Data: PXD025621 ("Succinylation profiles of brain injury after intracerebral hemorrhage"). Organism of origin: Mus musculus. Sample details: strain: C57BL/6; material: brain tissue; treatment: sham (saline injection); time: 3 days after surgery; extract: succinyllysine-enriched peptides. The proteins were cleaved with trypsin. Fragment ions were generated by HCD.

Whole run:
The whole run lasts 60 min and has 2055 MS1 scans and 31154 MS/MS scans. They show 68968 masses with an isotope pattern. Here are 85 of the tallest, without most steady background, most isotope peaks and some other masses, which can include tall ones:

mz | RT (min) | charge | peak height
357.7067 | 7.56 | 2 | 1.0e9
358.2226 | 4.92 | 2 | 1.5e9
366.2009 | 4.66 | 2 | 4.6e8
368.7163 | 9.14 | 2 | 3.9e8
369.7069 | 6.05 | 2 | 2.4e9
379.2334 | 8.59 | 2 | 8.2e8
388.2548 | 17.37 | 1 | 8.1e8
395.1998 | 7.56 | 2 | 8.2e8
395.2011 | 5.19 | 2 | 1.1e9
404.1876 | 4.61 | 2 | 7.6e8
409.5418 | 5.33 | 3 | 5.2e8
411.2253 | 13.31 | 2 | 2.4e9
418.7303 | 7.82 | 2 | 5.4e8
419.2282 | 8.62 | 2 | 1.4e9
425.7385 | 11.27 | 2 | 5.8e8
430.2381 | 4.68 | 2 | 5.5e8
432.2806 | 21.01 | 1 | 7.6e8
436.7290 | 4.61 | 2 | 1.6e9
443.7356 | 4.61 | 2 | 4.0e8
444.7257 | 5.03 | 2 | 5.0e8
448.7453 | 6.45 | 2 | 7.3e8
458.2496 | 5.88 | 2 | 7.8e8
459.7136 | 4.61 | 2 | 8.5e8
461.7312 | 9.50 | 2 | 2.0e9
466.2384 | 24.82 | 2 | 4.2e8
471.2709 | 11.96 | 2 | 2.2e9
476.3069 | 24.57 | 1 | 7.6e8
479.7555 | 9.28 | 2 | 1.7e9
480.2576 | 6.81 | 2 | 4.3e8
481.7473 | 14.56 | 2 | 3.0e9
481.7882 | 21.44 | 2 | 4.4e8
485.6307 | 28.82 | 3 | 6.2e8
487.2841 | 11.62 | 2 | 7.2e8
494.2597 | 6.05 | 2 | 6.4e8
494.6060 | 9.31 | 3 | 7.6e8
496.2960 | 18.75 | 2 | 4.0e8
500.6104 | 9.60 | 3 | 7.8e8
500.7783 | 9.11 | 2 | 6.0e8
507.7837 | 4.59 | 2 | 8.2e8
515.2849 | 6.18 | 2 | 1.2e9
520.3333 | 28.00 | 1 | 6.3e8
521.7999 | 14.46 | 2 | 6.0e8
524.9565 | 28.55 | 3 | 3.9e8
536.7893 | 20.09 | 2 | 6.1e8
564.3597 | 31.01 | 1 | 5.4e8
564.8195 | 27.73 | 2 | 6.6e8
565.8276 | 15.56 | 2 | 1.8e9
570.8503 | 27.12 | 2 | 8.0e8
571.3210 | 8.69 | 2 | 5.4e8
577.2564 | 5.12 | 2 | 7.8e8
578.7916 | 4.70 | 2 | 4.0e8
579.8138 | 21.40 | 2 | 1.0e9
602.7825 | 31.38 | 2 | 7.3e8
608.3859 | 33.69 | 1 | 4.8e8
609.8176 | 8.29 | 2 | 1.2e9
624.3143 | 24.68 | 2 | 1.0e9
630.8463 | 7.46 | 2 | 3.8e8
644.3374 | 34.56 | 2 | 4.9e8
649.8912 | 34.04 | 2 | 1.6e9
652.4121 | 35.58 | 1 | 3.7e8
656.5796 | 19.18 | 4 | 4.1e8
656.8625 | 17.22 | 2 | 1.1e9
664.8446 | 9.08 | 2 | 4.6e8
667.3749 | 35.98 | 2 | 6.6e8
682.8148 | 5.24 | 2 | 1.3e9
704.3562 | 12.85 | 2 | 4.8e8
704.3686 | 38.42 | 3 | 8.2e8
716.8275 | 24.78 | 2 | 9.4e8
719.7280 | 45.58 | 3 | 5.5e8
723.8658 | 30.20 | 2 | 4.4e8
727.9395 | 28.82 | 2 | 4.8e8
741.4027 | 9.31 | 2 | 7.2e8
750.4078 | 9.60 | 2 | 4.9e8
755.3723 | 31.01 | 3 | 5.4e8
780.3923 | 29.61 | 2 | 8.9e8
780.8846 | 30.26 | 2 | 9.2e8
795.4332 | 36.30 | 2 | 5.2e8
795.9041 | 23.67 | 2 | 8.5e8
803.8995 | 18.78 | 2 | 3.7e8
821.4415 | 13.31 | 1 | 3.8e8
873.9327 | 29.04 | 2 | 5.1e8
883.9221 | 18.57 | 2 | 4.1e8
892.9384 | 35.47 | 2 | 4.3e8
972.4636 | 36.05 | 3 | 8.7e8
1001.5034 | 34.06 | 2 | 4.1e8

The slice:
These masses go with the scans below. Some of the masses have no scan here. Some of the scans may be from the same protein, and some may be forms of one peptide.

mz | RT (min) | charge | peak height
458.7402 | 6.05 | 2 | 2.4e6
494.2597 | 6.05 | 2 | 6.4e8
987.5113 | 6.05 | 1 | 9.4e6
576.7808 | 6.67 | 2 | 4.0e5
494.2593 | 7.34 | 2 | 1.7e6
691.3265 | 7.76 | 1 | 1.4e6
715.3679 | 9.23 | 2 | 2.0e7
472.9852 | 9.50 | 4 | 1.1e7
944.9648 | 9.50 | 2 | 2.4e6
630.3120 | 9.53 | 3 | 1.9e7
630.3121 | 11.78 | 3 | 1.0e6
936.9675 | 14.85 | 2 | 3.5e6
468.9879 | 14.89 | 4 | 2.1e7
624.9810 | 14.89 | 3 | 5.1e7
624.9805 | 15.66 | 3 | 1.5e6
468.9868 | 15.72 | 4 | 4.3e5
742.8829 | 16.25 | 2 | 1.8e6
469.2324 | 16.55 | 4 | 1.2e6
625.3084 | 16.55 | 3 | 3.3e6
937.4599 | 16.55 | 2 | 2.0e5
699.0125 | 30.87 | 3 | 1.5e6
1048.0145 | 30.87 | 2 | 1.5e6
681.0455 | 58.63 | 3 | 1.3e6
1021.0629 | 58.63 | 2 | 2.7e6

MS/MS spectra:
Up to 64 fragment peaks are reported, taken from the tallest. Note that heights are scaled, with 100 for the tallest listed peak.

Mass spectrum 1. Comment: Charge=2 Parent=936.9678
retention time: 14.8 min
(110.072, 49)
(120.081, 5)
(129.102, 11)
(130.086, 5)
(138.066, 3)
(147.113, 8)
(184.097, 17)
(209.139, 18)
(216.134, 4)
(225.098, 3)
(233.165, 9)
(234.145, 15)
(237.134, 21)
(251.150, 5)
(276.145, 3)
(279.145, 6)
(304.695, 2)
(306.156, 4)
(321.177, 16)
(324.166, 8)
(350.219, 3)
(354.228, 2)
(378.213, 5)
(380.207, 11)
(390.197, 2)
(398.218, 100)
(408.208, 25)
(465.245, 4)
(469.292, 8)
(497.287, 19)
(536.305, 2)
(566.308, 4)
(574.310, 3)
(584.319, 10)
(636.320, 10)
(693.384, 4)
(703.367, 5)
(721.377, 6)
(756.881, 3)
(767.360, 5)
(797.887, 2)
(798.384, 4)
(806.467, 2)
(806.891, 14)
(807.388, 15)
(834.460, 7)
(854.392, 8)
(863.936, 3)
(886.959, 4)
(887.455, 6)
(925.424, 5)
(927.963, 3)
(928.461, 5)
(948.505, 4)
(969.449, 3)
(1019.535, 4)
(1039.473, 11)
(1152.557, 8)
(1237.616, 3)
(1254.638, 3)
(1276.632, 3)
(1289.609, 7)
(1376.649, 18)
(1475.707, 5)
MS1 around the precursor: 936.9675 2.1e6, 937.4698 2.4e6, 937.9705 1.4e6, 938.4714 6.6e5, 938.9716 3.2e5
Shortlist: {"FIHVSHLNASMK(succ)SSSK": "99%"}
Peak annotations:
110.07,imm H
120.08,imm F
129.10,y1-H2O+
130.09,y1-NH3+
147.11,y1+
209.14,int. HV-CO
216.13,y2-H2O+
225.10,int. SH
233.17,a2+
234.15,y2+
237.13,int. HV
251.15,int. IH
306.16,int. HVS-H2O
321.18,y3+
324.17,int. HVS
350.22,int. IHV
380.21,b3-H2O+
390.20,y4-H2O+
398.22,b3+
408.21,y4+
469.29,a4+
497.29,b4+
566.31,b5-H2O+
584.32,b5+
636.32,y5+
693.38,a6+
703.37,b6-H2O+
721.38,b6+
767.36,y6+
797.89,y14-H2O++
798.38,y14-NH3++
806.47,a7+
806.89,y14++
807.39,y14++ isotope
834.46,b7+
854.39,y7+
925.42,y8+
927.96,parent-H2O++
928.46,parent-NH3++
948.51,b8+
1019.54,b9+
1039.47,y9+
1152.56,y10+
1237.62,b11+
1289.61,y11+
1376.65,y12+
1475.71,y13+

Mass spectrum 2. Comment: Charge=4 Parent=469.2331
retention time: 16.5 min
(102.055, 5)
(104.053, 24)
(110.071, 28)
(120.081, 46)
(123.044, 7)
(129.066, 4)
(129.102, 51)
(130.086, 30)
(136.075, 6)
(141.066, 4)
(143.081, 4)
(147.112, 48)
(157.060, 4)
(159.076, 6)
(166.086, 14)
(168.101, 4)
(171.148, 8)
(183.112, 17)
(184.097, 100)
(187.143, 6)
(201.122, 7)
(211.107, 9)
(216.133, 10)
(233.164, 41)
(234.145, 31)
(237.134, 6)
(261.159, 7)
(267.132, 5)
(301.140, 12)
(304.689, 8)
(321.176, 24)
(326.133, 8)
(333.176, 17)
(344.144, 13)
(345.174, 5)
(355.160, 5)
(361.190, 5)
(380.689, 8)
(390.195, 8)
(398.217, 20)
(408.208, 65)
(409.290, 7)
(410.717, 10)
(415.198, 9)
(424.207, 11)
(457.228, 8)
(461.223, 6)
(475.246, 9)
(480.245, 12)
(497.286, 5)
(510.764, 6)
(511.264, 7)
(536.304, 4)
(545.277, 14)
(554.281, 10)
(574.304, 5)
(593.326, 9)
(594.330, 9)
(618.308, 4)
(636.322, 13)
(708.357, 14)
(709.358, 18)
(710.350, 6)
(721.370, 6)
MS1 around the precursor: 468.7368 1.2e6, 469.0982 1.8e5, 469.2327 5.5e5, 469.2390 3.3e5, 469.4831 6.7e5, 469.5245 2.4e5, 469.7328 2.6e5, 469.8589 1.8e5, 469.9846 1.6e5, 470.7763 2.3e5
Relative to scan 1, this peptide measures about 0.98 Da heavier. The peaks in common include scan 1's b3+, b4+, b6+, y1+, y2+, y3+, y4+ and y5+.
Shortlist: {"FIHVSHLN(deam)ASMK(succ)SSSK": "90%"}
Peak annotations:
104.05,imm M
110.07,imm H
120.08,imm F
129.10,y1-H2O+
130.09,y1-NH3+
141.07,int. AS-H2O
147.11,y1+
159.08,int. AS
216.13,y2-H2O+
233.16,a2+
234.15,y2+
237.13,int. HV
261.16,b2+
321.18,y3+
361.19,b6++
390.20,y4-H2O+
398.22,b3+
408.21,y4+
461.22,int. HVSH
475.25,b8++
497.29,b4+
510.76,b9++
511.26,b9++ isotope
545.28,b10-H2O++
554.28,b10++
618.31,y5-H2O+
636.32,y5+
721.37,b6+

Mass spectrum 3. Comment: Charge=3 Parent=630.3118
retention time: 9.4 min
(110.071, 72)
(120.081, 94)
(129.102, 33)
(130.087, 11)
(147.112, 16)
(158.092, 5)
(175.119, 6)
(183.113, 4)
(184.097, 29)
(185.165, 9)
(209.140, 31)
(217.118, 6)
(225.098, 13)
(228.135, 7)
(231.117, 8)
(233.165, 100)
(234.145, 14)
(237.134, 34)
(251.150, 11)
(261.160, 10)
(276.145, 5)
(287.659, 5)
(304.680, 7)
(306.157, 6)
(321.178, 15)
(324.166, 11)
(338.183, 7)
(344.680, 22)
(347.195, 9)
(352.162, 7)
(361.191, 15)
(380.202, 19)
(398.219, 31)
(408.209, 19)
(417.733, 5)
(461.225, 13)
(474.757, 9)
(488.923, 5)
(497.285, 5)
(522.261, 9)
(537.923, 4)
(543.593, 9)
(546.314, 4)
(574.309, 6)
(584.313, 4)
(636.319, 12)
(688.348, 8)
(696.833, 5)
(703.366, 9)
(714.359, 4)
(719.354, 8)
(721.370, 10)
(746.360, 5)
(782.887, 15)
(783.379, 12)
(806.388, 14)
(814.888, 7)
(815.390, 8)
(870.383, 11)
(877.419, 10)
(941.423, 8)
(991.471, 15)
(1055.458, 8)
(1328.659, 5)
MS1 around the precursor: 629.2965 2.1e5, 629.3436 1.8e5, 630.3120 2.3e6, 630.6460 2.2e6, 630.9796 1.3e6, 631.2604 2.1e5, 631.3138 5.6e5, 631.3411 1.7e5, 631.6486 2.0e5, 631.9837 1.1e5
Relative to scan 1, the neutral mass is about 15.99 Da heavier. Recurring here: scan 1's b4+, b5+, b6+, y1+, y2+, y3+, y4+ and y5+. Shifted by that mass, divided by the ion's charge: that scan's y7+ to 870.38, y8+ to 941.42, y9+ to 1055.46, y14++ to 814.89.
Shortlist: {"FIHVSHLNASM(ox)K(succ)SSSK": "99%"}
Peak annotations:
110.07,imm H
120.08,imm F
129.10,y1-H2O+
130.09,y1-NH3+
147.11,y1+
209.14,int. HV-CO
217.12,y2-NH3+
225.10,int. SH
228.14,int. LN
233.17,a2+
234.15,y2+
237.13,int. HV
251.15,int. IH
261.16,b2+
306.16,int. HVS-H2O
321.18,y3+
324.17,int. HVS
338.18,int. SHL
361.19,b6++
380.20,b3-H2O+
398.22,b3+
408.21,y4+
417.73,b7++
461.23,int. HVSH
474.76,b8++
497.29,b4+
543.59,y14+++
584.31,b5+
636.32,y5+
696.83,y12++
703.37,b6-H2O+
714.36,y13-CH4SO++
719.35,y6-CH4SO+
721.37,b6+
746.36,y13++
782.89,y14-CH4SO++
806.39,y7-CH4SO+
814.89,y14++
815.39,y14++ isotope
870.38,y7+
877.42,y8-CH4SO+
941.42,y8+
991.47,y9-CH4SO+
1055.46,y9+

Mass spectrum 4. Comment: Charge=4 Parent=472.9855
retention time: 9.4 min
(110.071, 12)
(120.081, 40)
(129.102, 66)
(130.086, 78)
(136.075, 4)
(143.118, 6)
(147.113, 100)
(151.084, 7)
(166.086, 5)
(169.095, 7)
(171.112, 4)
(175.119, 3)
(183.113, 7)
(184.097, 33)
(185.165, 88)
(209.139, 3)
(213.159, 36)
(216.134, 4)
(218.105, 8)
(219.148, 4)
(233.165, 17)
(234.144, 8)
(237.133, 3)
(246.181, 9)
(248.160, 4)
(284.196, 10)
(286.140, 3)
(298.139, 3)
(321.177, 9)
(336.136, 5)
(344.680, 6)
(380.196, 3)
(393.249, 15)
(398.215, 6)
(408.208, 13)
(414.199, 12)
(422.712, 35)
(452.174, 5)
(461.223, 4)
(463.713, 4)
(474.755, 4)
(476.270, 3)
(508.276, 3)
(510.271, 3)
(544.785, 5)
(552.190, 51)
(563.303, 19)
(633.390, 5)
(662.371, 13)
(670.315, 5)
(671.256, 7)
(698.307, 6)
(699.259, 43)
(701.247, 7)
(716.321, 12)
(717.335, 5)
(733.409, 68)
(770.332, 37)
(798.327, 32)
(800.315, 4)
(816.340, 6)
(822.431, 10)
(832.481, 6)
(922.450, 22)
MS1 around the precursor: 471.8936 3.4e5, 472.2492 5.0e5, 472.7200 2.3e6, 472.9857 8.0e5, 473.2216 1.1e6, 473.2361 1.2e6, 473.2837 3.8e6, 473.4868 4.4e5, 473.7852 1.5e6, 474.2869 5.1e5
The same neutral mass as scan 3, in a different charge state and at about the same time. The peaks in common include that scan's b3+, b8++, y1+, y2+, y3+ and y4+.
Shortlist: {"FIHVSHLNASM(ox)K(succ)SSSK": "90%"}
Peak annotations:
110.07,imm H
120.08,imm F
129.10,y1-H2O+
130.09,y1-NH3+
147.11,y1+
216.13,y2-H2O+
233.17,a2+
234.14,y2+
321.18,y3+
398.22,b3+
408.21,y4+
461.22,int. HVSH
474.76,b8++
510.27,b9++
544.79,b10-H2O++

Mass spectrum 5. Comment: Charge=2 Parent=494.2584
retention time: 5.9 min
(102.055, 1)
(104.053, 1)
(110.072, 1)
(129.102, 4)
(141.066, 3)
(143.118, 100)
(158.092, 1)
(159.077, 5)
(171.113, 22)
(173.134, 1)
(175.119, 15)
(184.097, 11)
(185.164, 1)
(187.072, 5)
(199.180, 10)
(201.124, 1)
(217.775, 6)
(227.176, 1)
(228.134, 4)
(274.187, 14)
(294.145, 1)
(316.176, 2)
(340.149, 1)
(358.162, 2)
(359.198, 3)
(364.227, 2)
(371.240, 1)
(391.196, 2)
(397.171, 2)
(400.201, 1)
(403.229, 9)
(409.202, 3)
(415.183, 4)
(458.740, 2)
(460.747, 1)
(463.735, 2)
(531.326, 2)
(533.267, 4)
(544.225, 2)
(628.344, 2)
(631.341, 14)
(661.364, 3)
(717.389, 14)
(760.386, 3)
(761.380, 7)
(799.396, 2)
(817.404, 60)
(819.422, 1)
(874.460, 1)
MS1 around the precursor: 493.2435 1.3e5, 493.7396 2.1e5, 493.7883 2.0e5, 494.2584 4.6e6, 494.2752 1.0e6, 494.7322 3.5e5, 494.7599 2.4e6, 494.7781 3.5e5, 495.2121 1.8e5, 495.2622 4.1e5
Shortlist: {"AVGEK(succ)EVR": "99%"}
Peak annotations:
102.06,imm E
143.12,a2+
158.09,y1-NH3+
159.08,int. GE-CO
171.11,b2+
175.12,y1+
187.07,int. GE
228.13,b3+
274.19,y2+
316.18,y4++
340.15,int. EK(succ)-H2O
358.16,int. EK(succ)
397.17,int. GEK(succ)-H2O
400.20,y6-H2O++
403.23,y3+
409.20,y6++
415.18,int. GEK(succ)
458.74,y7++
544.23,int. GEK(succ)E
631.34,y4+
760.39,y5+
799.40,y6-H2O+
817.40,y6+

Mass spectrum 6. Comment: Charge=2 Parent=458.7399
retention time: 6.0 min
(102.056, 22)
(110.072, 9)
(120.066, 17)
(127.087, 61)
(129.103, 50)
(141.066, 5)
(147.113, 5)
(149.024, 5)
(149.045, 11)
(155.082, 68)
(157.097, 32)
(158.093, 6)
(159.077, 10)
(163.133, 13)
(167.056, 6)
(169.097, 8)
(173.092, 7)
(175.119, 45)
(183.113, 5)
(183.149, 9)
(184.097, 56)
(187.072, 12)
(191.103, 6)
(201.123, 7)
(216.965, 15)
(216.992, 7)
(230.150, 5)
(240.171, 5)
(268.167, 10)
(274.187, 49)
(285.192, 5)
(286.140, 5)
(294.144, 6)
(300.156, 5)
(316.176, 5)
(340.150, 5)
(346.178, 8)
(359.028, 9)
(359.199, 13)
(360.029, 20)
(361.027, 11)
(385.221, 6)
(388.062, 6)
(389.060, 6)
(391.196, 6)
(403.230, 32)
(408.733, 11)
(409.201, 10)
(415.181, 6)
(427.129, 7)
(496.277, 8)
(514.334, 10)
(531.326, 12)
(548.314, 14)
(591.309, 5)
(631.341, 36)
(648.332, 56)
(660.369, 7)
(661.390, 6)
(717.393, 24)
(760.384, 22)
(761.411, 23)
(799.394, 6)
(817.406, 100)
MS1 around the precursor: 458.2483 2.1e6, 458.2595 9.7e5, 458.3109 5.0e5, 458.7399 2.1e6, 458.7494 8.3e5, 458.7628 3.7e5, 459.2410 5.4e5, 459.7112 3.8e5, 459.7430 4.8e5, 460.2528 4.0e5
Relative to scan 5, this peptide measures about 71.04 Da lighter. The two peak together, so the shorter may have broken off the longer in the ion source. Shared peaks include that scan's y1+, y2+, y3+, y4+, y4++, y5+ and y6+. Moved by the same mass: scan 5's b3+ to 157.10 (b2+ here).
Shortlist: {"VGEK(succ)EVR": "90%"}
Peak annotations:
102.06,imm E
129.10,a2+
157.10,b2+
158.09,y1-NH3+
175.12,y1+
274.19,y2+
286.14,b3+
316.18,y4++
385.22,y3-H2O+
403.23,y3+
415.18,int. GEK(succ)
631.34,y4+
760.38,y5+
799.39,y6-H2O+
817.41,y6+

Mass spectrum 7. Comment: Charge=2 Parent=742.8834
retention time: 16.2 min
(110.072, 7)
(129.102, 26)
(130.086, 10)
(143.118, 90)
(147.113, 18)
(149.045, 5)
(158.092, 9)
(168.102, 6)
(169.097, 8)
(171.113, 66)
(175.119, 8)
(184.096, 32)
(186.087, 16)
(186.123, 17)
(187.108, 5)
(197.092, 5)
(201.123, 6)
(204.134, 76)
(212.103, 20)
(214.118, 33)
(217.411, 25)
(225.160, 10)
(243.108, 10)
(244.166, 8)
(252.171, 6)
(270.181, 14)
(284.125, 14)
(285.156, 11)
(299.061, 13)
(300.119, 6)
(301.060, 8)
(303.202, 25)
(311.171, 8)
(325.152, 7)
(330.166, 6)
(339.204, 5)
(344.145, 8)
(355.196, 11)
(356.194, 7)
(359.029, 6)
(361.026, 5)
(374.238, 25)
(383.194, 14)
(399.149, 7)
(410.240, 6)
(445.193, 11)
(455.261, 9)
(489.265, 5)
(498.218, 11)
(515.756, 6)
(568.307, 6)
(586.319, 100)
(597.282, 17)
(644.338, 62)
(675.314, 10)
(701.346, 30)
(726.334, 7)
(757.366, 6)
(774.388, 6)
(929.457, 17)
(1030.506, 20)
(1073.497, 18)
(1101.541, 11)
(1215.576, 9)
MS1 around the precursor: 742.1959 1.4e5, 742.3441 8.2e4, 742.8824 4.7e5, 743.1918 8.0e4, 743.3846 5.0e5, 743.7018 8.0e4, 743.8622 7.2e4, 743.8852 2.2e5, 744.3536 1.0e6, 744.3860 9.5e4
Shortlist: {"GIVNATK(succ)DPDAVGK": "99%"}
Peak annotations:
129.10,y1-H2O+
130.09,y1-NH3+
143.12,a2+
147.11,y1+
158.09,int. NA-CO
171.11,b2+
186.09,int. NA
186.12,y2-H2O+
187.11,y2-NH3+
204.13,y2+
214.12,int. VN
252.17,b3-H2O+
270.18,b3+
284.13,int. PDA
285.16,int. VNA
303.20,y3+
330.17,int. TK(succ)
344.15,int. K(succ)D
374.24,y4+
383.19,int. PDAV
399.15,int. DPDA
445.19,int. TK(succ)D
455.26,b5+
489.27,y5+
515.76,y9++
568.31,y6-H2O+
586.32,y6+
701.35,y7+
929.46,y8+
1030.51,y9+
1101.54,y10+
1215.58,y11+

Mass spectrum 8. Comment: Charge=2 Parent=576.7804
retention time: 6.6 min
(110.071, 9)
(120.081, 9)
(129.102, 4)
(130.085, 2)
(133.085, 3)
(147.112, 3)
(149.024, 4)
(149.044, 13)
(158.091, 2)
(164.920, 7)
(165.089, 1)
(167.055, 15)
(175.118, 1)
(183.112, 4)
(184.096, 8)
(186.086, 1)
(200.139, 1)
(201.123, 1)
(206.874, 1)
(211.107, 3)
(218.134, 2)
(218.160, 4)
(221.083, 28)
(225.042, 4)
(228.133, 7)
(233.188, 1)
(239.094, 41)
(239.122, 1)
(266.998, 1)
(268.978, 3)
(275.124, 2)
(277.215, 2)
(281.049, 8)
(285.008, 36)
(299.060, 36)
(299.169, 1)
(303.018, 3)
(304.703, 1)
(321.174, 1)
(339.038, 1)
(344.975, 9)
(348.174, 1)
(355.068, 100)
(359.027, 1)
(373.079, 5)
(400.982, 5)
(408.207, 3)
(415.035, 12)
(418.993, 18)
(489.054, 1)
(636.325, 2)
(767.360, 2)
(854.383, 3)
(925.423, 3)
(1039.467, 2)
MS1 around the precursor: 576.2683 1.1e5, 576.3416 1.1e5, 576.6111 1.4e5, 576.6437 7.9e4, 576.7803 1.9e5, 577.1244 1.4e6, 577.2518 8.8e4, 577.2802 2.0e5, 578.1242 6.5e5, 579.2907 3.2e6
Shortlist: {"LNASMK(succ)SSSK": "40%", "another sequence or form": "60%"}
Peak annotations:
129.10,y1-H2O+
130.09,y1-NH3+
147.11,y1+
200.14,a2+
211.11,b2-NH3+
228.13,b2+
299.17,b3+
321.17,y3+
408.21,y4+
636.33,y5+
767.36,y6+
854.38,y7+
925.42,y8+
1039.47,y9+

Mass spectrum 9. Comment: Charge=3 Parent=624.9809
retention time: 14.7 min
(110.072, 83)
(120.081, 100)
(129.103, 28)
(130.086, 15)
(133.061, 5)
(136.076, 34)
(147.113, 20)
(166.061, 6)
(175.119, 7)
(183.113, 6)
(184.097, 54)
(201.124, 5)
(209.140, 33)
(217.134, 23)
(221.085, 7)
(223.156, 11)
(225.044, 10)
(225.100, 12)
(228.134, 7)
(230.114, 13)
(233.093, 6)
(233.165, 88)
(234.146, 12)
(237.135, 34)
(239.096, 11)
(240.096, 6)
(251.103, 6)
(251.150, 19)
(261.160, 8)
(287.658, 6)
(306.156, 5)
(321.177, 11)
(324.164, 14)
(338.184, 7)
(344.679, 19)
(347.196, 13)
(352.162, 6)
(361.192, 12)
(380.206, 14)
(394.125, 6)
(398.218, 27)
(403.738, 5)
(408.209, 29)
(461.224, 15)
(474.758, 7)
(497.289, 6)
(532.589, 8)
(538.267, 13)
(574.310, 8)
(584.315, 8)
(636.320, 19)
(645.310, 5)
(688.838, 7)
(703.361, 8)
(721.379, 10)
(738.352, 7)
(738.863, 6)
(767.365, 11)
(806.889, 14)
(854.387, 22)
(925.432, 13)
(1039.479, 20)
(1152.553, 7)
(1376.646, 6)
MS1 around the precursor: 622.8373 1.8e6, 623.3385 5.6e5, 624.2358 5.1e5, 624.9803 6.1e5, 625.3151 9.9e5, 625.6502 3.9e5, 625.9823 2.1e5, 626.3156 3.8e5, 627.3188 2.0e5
Same neutral mass as scan 1, at another charge and at about the same time. Recurring here: scan 1's y5+, y6+, y7+, y8+, y9+, y10+, y12+ and y14++.
Shortlist: {"FIHVSHLNASMK(succ)SSSK": "99%"}
Peak annotations:
110.07,imm H
120.08,imm F
129.10,y1-H2O+
130.09,y1-NH3+
147.11,y1+
209.14,int. HV-CO
223.16,int. IH-CO
225.10,int. SH
228.13,int. LN
233.17,a2+
234.15,y2+
237.14,int. HV
251.15,int. IH
261.16,b2+
321.18,y3+
338.18,int. SHL
361.19,b6++
380.21,b3-H2O+
398.22,b3+
408.21,y4+
461.22,int. HVSH
474.76,b8++
497.29,b4+
538.27,y14+++
584.32,b5+
636.32,y5+
645.31,y11++
688.84,y12++
703.36,b6-H2O+
721.38,b6+
738.35,y13++
767.37,y6+
806.89,y14++
854.39,y7+
925.43,y8+
1039.48,y9+
1152.55,y10+
1376.65,y12+

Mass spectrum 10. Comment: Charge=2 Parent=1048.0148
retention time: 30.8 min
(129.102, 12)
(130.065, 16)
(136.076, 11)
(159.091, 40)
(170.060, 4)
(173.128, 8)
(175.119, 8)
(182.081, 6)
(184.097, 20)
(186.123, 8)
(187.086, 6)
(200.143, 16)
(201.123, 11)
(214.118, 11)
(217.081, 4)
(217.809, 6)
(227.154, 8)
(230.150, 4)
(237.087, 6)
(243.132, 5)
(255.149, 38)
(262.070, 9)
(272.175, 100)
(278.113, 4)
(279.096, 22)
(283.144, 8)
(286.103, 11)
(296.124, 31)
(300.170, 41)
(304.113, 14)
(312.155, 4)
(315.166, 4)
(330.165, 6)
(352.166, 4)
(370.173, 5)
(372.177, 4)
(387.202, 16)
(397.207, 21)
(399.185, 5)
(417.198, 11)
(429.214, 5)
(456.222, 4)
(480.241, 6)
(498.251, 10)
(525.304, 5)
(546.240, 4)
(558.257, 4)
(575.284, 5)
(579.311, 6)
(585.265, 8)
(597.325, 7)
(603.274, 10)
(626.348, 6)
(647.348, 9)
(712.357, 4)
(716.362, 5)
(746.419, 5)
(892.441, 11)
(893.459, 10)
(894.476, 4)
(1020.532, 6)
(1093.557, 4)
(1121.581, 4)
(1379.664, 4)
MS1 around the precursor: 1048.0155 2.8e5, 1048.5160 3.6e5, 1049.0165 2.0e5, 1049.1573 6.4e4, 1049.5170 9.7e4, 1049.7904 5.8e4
Shortlist: {"WLSSEIEETKPAK(succ)TVNY": "95%"}
Peak annotations:
136.08,imm Y
159.09,imm W
173.13,int. LS-CO
182.08,y1+
186.12,int. VN-CO
201.12,int. LS
214.12,int. VN
217.08,int. SE
230.15,int. TK
243.13,int. EI
272.18,a2+
278.11,y2-H2O+
279.10,y2-NH3+
286.10,int. SSE-H2O
296.12,y2+
300.17,b2+
304.11,int. SSE
312.16,int. K(succ)T-H2O
315.17,int. TVN
330.17,int. K(succ)T
372.18,int. EIE
387.20,b3+
397.21,int. PAK(succ)
417.20,int. LSSE
456.22,b4-H2O+
498.25,int. PAK(succ)T
525.30,int. KPAK(succ)
575.28,a5+
585.27,b5-H2O+
597.33,int. PAK(succ)TV
603.27,b5+
716.36,b6+
892.44,y7+
1020.53,y8+
1121.58,y9+
1379.66,y11+

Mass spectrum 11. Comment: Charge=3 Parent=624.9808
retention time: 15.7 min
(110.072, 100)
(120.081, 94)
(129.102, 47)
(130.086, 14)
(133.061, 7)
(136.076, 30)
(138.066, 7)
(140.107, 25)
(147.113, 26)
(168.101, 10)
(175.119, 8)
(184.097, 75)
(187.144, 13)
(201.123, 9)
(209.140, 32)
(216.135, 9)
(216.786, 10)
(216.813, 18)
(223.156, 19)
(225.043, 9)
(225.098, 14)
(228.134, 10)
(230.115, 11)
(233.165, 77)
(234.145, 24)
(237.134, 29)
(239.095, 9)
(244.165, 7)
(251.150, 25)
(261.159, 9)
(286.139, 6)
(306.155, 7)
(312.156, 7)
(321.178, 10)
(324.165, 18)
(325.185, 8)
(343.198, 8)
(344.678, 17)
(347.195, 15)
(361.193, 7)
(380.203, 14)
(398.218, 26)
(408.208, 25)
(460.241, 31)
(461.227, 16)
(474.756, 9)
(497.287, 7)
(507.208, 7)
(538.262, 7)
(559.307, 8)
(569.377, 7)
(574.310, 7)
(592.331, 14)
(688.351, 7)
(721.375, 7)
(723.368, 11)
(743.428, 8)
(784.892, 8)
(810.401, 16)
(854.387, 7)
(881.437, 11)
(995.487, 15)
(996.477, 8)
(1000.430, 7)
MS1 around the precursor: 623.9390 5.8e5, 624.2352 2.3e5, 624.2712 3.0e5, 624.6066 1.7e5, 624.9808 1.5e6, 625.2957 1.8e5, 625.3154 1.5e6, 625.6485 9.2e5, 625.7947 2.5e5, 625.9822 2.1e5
Same precursor as scan 9. Recurring here: scan 9's b6++, b8++, y1+, y2+, y3+, y4+, y7+ and y14+++.
Shortlist: {"FIHVSHLNASMK(succ)SSSK": "99%"}
Peak annotations:
110.07,imm H
120.08,imm F
129.10,y1-H2O+
130.09,y1-NH3+
147.11,y1+
209.14,int. HV-CO
216.14,y2-H2O+
223.16,int. IH-CO
225.10,int. SH
228.13,int. LN
233.17,a2+
234.15,y2+
237.13,int. HV
251.15,int. IH
261.16,b2+
306.16,int. HVS-H2O
321.18,y3+
324.17,int. HVS
361.19,b6++
380.20,b3-H2O+
398.22,b3+
408.21,y4+
461.23,int. HVSH
474.76,b8++
497.29,b4+
538.26,y14+++
721.38,b6+
854.39,y7+

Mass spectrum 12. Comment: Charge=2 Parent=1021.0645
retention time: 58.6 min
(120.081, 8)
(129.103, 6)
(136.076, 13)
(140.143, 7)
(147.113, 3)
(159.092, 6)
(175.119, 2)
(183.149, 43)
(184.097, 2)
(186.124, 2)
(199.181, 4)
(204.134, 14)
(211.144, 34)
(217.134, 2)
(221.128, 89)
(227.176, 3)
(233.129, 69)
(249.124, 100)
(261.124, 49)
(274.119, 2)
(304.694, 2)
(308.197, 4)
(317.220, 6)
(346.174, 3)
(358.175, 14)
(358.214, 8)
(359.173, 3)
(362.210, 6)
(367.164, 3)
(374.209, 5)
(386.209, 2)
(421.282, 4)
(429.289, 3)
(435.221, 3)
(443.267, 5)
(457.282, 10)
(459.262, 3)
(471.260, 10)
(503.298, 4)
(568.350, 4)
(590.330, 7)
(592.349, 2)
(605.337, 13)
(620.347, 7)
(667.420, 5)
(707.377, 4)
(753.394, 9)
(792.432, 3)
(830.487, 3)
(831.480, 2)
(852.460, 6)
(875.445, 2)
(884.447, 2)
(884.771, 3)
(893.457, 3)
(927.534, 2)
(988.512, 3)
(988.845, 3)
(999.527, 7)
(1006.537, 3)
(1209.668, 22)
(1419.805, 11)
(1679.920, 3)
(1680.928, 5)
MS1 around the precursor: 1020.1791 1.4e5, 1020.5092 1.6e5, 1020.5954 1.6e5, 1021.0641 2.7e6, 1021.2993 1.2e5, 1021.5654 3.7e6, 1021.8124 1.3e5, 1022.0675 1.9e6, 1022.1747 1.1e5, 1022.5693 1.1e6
Shortlist: {"TFIPYPLPLFVYSWIGK": "99%"}
Peak annotations:
120.08,imm F
129.10,y1-H2O+
136.08,imm Y
147.11,y1+
159.09,imm W
183.15,int. IP-CO
186.12,y2-H2O+
204.13,y2+
211.14,int. IP
221.13,a2+
233.13,int. PY-CO
249.12,b2+
261.12,int. PY
274.12,int. SW
308.20,int. PLP
317.22,y3+
358.18,int. PYP
358.21,int. FIP
362.21,b3+
374.21,int. IPY
421.28,int. PLPL
457.28,int. PLFV
459.26,b4+
471.26,int. IPYP
503.30,y4+
568.35,int. PLPLF
590.33,y5+
605.34,y10++
620.35,int. PLFVY
667.42,int. PLPLFV
707.38,int. PLFVYS
753.39,y6+
852.46,y7+
999.53,y8+
1209.67,y10+
1419.81,y12+
1679.92,y14+
1680.93,y14+ isotope

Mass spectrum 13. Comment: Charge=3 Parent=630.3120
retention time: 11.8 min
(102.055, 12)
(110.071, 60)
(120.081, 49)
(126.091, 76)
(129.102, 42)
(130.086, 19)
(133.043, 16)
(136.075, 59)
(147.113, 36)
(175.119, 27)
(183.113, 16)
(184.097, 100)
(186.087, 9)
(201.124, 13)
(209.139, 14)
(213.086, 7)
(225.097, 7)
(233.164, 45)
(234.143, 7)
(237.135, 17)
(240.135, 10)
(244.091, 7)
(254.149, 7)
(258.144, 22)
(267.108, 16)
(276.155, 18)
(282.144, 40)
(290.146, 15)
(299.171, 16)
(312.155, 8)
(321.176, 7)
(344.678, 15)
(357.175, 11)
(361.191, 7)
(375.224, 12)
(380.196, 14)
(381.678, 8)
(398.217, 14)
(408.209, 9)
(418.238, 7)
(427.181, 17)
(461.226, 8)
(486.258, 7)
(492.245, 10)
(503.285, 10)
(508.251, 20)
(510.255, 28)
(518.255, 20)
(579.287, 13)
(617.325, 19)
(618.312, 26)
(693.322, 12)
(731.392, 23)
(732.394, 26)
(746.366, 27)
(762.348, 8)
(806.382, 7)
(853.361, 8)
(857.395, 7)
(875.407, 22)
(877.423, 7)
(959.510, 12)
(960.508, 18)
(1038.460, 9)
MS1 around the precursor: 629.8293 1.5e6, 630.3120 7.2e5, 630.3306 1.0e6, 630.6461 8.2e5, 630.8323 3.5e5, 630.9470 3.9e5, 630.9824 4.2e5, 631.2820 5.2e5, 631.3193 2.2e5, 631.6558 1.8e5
The same precursor as scan 3, but 2 min later. Recurring here: that scan's b3+, b6++, y1+, y2+, y3+, y4+ and y13++.
Shortlist: {"FIHVSHLNASM(ox)K(succ)SSSK": "90%"}
Peak annotations:
110.07,imm H
120.08,imm F
129.10,y1-H2O+
130.09,y1-NH3+
147.11,y1+
233.16,a2+
234.14,y2+
299.17,int. LNA
321.18,y3+
361.19,b6++
398.22,b3+
408.21,y4+
427.18,y7-NH3++
461.23,int. HVSH
618.31,y5-H2O+
746.37,y13++
806.38,y14-NH3++
853.36,y7-NH3+
877.42,y8-CH4SO+

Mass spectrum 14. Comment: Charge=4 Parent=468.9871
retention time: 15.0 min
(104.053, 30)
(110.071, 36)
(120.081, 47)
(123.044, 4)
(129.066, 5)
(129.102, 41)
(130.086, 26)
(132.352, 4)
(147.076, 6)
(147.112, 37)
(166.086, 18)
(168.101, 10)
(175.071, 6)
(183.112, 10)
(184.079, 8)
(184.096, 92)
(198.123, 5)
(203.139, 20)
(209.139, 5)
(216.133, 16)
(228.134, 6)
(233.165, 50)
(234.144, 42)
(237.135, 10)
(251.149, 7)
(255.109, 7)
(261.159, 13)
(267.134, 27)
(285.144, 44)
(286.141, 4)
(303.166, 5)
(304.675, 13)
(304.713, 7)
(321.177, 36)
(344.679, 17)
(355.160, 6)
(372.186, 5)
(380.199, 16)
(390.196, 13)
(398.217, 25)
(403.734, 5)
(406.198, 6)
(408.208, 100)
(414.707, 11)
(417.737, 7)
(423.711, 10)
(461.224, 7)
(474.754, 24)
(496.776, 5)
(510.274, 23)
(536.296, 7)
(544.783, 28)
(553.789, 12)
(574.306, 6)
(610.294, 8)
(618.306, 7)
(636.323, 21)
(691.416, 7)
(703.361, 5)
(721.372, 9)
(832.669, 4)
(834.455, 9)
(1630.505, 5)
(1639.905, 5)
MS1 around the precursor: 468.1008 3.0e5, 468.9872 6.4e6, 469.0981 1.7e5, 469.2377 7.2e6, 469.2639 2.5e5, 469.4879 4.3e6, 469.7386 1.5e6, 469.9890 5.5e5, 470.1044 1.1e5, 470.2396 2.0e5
Same neutral mass as scan 11, in a different charge state. The peaks in common include that scan's b2+, b3+, b6+, b8++, y1+, y2+, y3+ and y4+.
Shortlist: {"FIHVSHLNASMK(succ)SSSK": "99%"}
Peak annotations:
104.05,imm M
110.07,imm H
120.08,imm F
129.10,y1-H2O+
130.09,y1-NH3+
147.08,int. SS-CO
147.11,y1+
175.07,int. SS
209.14,int. HV-CO
216.13,y2-H2O+
228.13,int. LN
233.17,a2+
234.14,y2+
237.14,int. HV
251.15,int. IH
261.16,b2+
303.17,y3-H2O+
321.18,y3+
390.20,y4-H2O+
398.22,b3+
408.21,y4+
417.74,b7++
461.22,int. HVSH
474.75,b8++
510.27,b9++
544.78,b10-H2O++
553.79,b10++
618.31,y5-H2O+
636.32,y5+
703.36,b6-H2O+
721.37,b6+
834.46,b7+

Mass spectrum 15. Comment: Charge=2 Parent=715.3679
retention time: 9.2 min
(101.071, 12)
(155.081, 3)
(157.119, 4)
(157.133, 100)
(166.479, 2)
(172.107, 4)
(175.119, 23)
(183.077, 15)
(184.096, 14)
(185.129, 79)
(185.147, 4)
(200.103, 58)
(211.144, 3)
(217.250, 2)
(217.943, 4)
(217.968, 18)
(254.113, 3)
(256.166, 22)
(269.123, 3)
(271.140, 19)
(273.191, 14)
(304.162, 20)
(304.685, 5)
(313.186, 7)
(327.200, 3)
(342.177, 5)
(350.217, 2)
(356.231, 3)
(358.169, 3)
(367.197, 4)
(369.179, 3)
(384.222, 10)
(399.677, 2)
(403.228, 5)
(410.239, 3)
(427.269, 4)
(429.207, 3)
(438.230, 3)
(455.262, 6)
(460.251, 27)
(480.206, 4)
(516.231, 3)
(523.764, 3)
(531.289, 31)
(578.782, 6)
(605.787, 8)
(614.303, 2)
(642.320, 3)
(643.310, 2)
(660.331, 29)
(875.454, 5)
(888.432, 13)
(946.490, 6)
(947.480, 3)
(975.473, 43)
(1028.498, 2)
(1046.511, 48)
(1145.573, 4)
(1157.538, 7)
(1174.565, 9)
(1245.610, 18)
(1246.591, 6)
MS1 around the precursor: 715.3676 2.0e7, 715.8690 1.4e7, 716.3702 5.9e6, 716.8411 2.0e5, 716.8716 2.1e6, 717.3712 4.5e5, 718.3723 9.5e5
Shortlist: {"AIAQASK(succ)EAGVER": "99%"}
Peak annotations:
101.07,imm Q
157.13,a2+
172.11,int. AQ-CO
175.12,y1+
185.13,b2+
200.10,int. AQ
256.17,b3+
271.14,int. AQA
304.16,y2+
313.19,int. IAQ
356.23,a4+
358.17,int. AQAS
367.20,b4-NH3+
384.22,b4+
403.23,y3+
427.27,a5+
438.23,b5-NH3+
455.26,b5+
460.25,y4+
516.23,int. ASK(succ)E
523.76,y9++
531.29,y5+
578.78,y10-H2O++
614.30,y11-H2O++
642.32,y6-H2O+
643.31,y6-NH3+
660.33,y6+
975.47,y8+
1028.50,y9-H2O+
1046.51,y9+
1157.54,y10-NH3+
1174.57,y10+
1245.61,y11+

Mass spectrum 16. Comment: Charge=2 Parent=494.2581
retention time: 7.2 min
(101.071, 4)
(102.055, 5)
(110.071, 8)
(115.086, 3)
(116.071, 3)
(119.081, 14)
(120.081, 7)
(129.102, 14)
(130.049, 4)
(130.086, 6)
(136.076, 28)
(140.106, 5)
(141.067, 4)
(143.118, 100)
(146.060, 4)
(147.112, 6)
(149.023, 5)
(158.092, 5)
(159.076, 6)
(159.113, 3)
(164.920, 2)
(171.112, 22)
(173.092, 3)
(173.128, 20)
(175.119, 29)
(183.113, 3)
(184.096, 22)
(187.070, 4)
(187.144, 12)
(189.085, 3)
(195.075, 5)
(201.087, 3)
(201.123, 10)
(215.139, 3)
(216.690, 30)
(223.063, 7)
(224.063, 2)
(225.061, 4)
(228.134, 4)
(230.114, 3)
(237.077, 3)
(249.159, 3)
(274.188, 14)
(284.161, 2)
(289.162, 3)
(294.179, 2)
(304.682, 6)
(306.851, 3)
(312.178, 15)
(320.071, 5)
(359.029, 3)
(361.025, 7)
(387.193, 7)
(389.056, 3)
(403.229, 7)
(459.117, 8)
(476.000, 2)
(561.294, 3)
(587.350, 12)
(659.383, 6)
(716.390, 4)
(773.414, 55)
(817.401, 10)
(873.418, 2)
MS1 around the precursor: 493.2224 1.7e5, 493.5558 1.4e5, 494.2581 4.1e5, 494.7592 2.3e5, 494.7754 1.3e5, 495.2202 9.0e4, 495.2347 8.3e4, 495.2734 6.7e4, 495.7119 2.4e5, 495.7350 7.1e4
The same precursor as scan 5. Recurring here: scan 5's b2+, b3+, y1+, y2+, y3+ and y6+.
Shortlist: {"AVGEK(succ)EVR": "95%"}
Peak annotations:
102.06,imm E
143.12,a2+
158.09,y1-NH3+
171.11,b2+
175.12,y1+
228.13,b3+
274.19,y2+
403.23,y3+
817.40,y6+

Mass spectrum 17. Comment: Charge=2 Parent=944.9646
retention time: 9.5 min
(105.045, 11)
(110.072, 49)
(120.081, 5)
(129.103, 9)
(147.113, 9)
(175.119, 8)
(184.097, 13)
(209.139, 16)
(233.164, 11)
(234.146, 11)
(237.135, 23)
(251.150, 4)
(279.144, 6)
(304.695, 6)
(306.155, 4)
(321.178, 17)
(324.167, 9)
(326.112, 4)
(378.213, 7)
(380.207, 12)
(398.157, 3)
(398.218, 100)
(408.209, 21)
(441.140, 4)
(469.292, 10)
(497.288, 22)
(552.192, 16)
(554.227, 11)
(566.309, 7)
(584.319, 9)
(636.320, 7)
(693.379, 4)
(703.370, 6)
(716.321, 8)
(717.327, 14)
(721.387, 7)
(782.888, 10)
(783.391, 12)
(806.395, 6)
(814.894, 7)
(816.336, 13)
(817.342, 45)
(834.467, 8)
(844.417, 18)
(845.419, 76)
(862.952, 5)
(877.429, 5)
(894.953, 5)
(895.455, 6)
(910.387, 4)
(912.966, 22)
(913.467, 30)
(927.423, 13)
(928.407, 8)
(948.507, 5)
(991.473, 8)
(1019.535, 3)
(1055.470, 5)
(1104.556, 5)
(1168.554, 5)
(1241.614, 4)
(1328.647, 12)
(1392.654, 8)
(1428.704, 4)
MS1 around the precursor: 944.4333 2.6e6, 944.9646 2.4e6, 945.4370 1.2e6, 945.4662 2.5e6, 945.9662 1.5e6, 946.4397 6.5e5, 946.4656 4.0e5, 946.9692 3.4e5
The same neutral mass as scan 13, in a different charge state, but 2 min earlier. The peaks in common include that scan's b3+, y1+, y2+, y3+ and y4+.
Shortlist: {"FIHVSHLNASM(ox)K(succ)SSSK": "99%"}
Peak annotations:
110.07,imm H
120.08,imm F
129.10,y1-H2O+
147.11,y1+
233.16,a2+
234.15,y2+
306.16,int. HVS-H2O
321.18,y3+
324.17,int. HVS
380.21,b3-H2O+
398.22,b3+
408.21,y4+
469.29,a4+
497.29,b4+
566.31,b5-H2O+
584.32,b5+
636.32,y5+
703.37,b6-H2O+
721.39,b6+
782.89,y14-CH4SO++
783.39,y14-CH4SO++ isotope
806.40,y7-CH4SO+
814.89,y14++
834.47,b7+
877.43,y8-CH4SO+
912.97,parent-CH4SO++
913.47,parent-CH4SO++ isotope
948.51,b8+
991.47,y9-CH4SO+
1019.54,b9+
1055.47,y9+
1104.56,y10-CH4SO+
1168.55,y10+
1241.61,y11-CH4SO+
1328.65,y12-CH4SO+
1392.65,y12+

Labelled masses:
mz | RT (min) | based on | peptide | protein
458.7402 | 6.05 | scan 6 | VGEK(succ)EVR | Ndufa9
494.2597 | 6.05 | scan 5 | AVGEK(succ)EVR | Ndufa9
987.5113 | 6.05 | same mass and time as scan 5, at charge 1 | AVGEK(succ)EVR | Ndufa9
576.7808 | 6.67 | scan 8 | LNASMK(succ)SSSK (only a guess) | Ndufa9, if the peptide is right
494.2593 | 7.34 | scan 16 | AVGEK(succ)EVR | Ndufa9
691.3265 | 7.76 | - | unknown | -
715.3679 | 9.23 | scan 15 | AIAQASK(succ)EAGVER | Ndufa9
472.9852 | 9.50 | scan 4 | FIHVSHLNASM(ox)K(succ)SSSK | Ndufa9
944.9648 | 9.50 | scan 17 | FIHVSHLNASM(ox)K(succ)SSSK | Ndufa9
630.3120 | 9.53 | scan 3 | FIHVSHLNASM(ox)K(succ)SSSK | Ndufa9
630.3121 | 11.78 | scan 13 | FIHVSHLNASM(ox)K(succ)SSSK | Ndufa9
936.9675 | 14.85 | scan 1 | FIHVSHLNASMK(succ)SSSK | Ndufa9
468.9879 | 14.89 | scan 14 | FIHVSHLNASMK(succ)SSSK | Ndufa9
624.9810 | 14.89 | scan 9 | FIHVSHLNASMK(succ)SSSK | Ndufa9
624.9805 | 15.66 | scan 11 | FIHVSHLNASMK(succ)SSSK | Ndufa9
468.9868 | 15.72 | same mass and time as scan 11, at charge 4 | FIHVSHLNASMK(succ)SSSK | Ndufa9
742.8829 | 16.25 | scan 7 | GIVNATK(succ)DPDAVGK | Ndufa9
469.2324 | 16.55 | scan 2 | FIHVSHLN(deam)ASMK(succ)SSSK | Ndufa9
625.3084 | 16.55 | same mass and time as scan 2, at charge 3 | FIHVSHLN(deam)ASMK(succ)SSSK | Ndufa9
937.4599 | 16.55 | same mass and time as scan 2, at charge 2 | FIHVSHLN(deam)ASMK(succ)SSSK | Ndufa9
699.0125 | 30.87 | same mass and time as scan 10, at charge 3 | WLSSEIEETKPAK(succ)TVNY | Ndufa9
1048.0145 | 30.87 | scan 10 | WLSSEIEETKPAK(succ)TVNY | Ndufa9
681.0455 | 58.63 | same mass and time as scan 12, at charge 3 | TFIPYPLPLFVYSWIGK | Ndufa9
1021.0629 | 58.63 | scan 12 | TFIPYPLPLFVYSWIGK | Ndufa9

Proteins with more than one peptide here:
- Scans 1, 2, 3, 4, 5, 6, 7, 9, 10, 11, 12, 13, 14, 15, 16 and 17: 7 peptides of NADH dehydrogenase [ubiquinone] 1 alpha subcomplex subunit 9, mitochondrial (Ndufa9, Q9DC69). These scans cover residues 151-179, 185-192, 248-261, 287-303 and 361-377 of its 377 residues. Scan 8 may belong here too.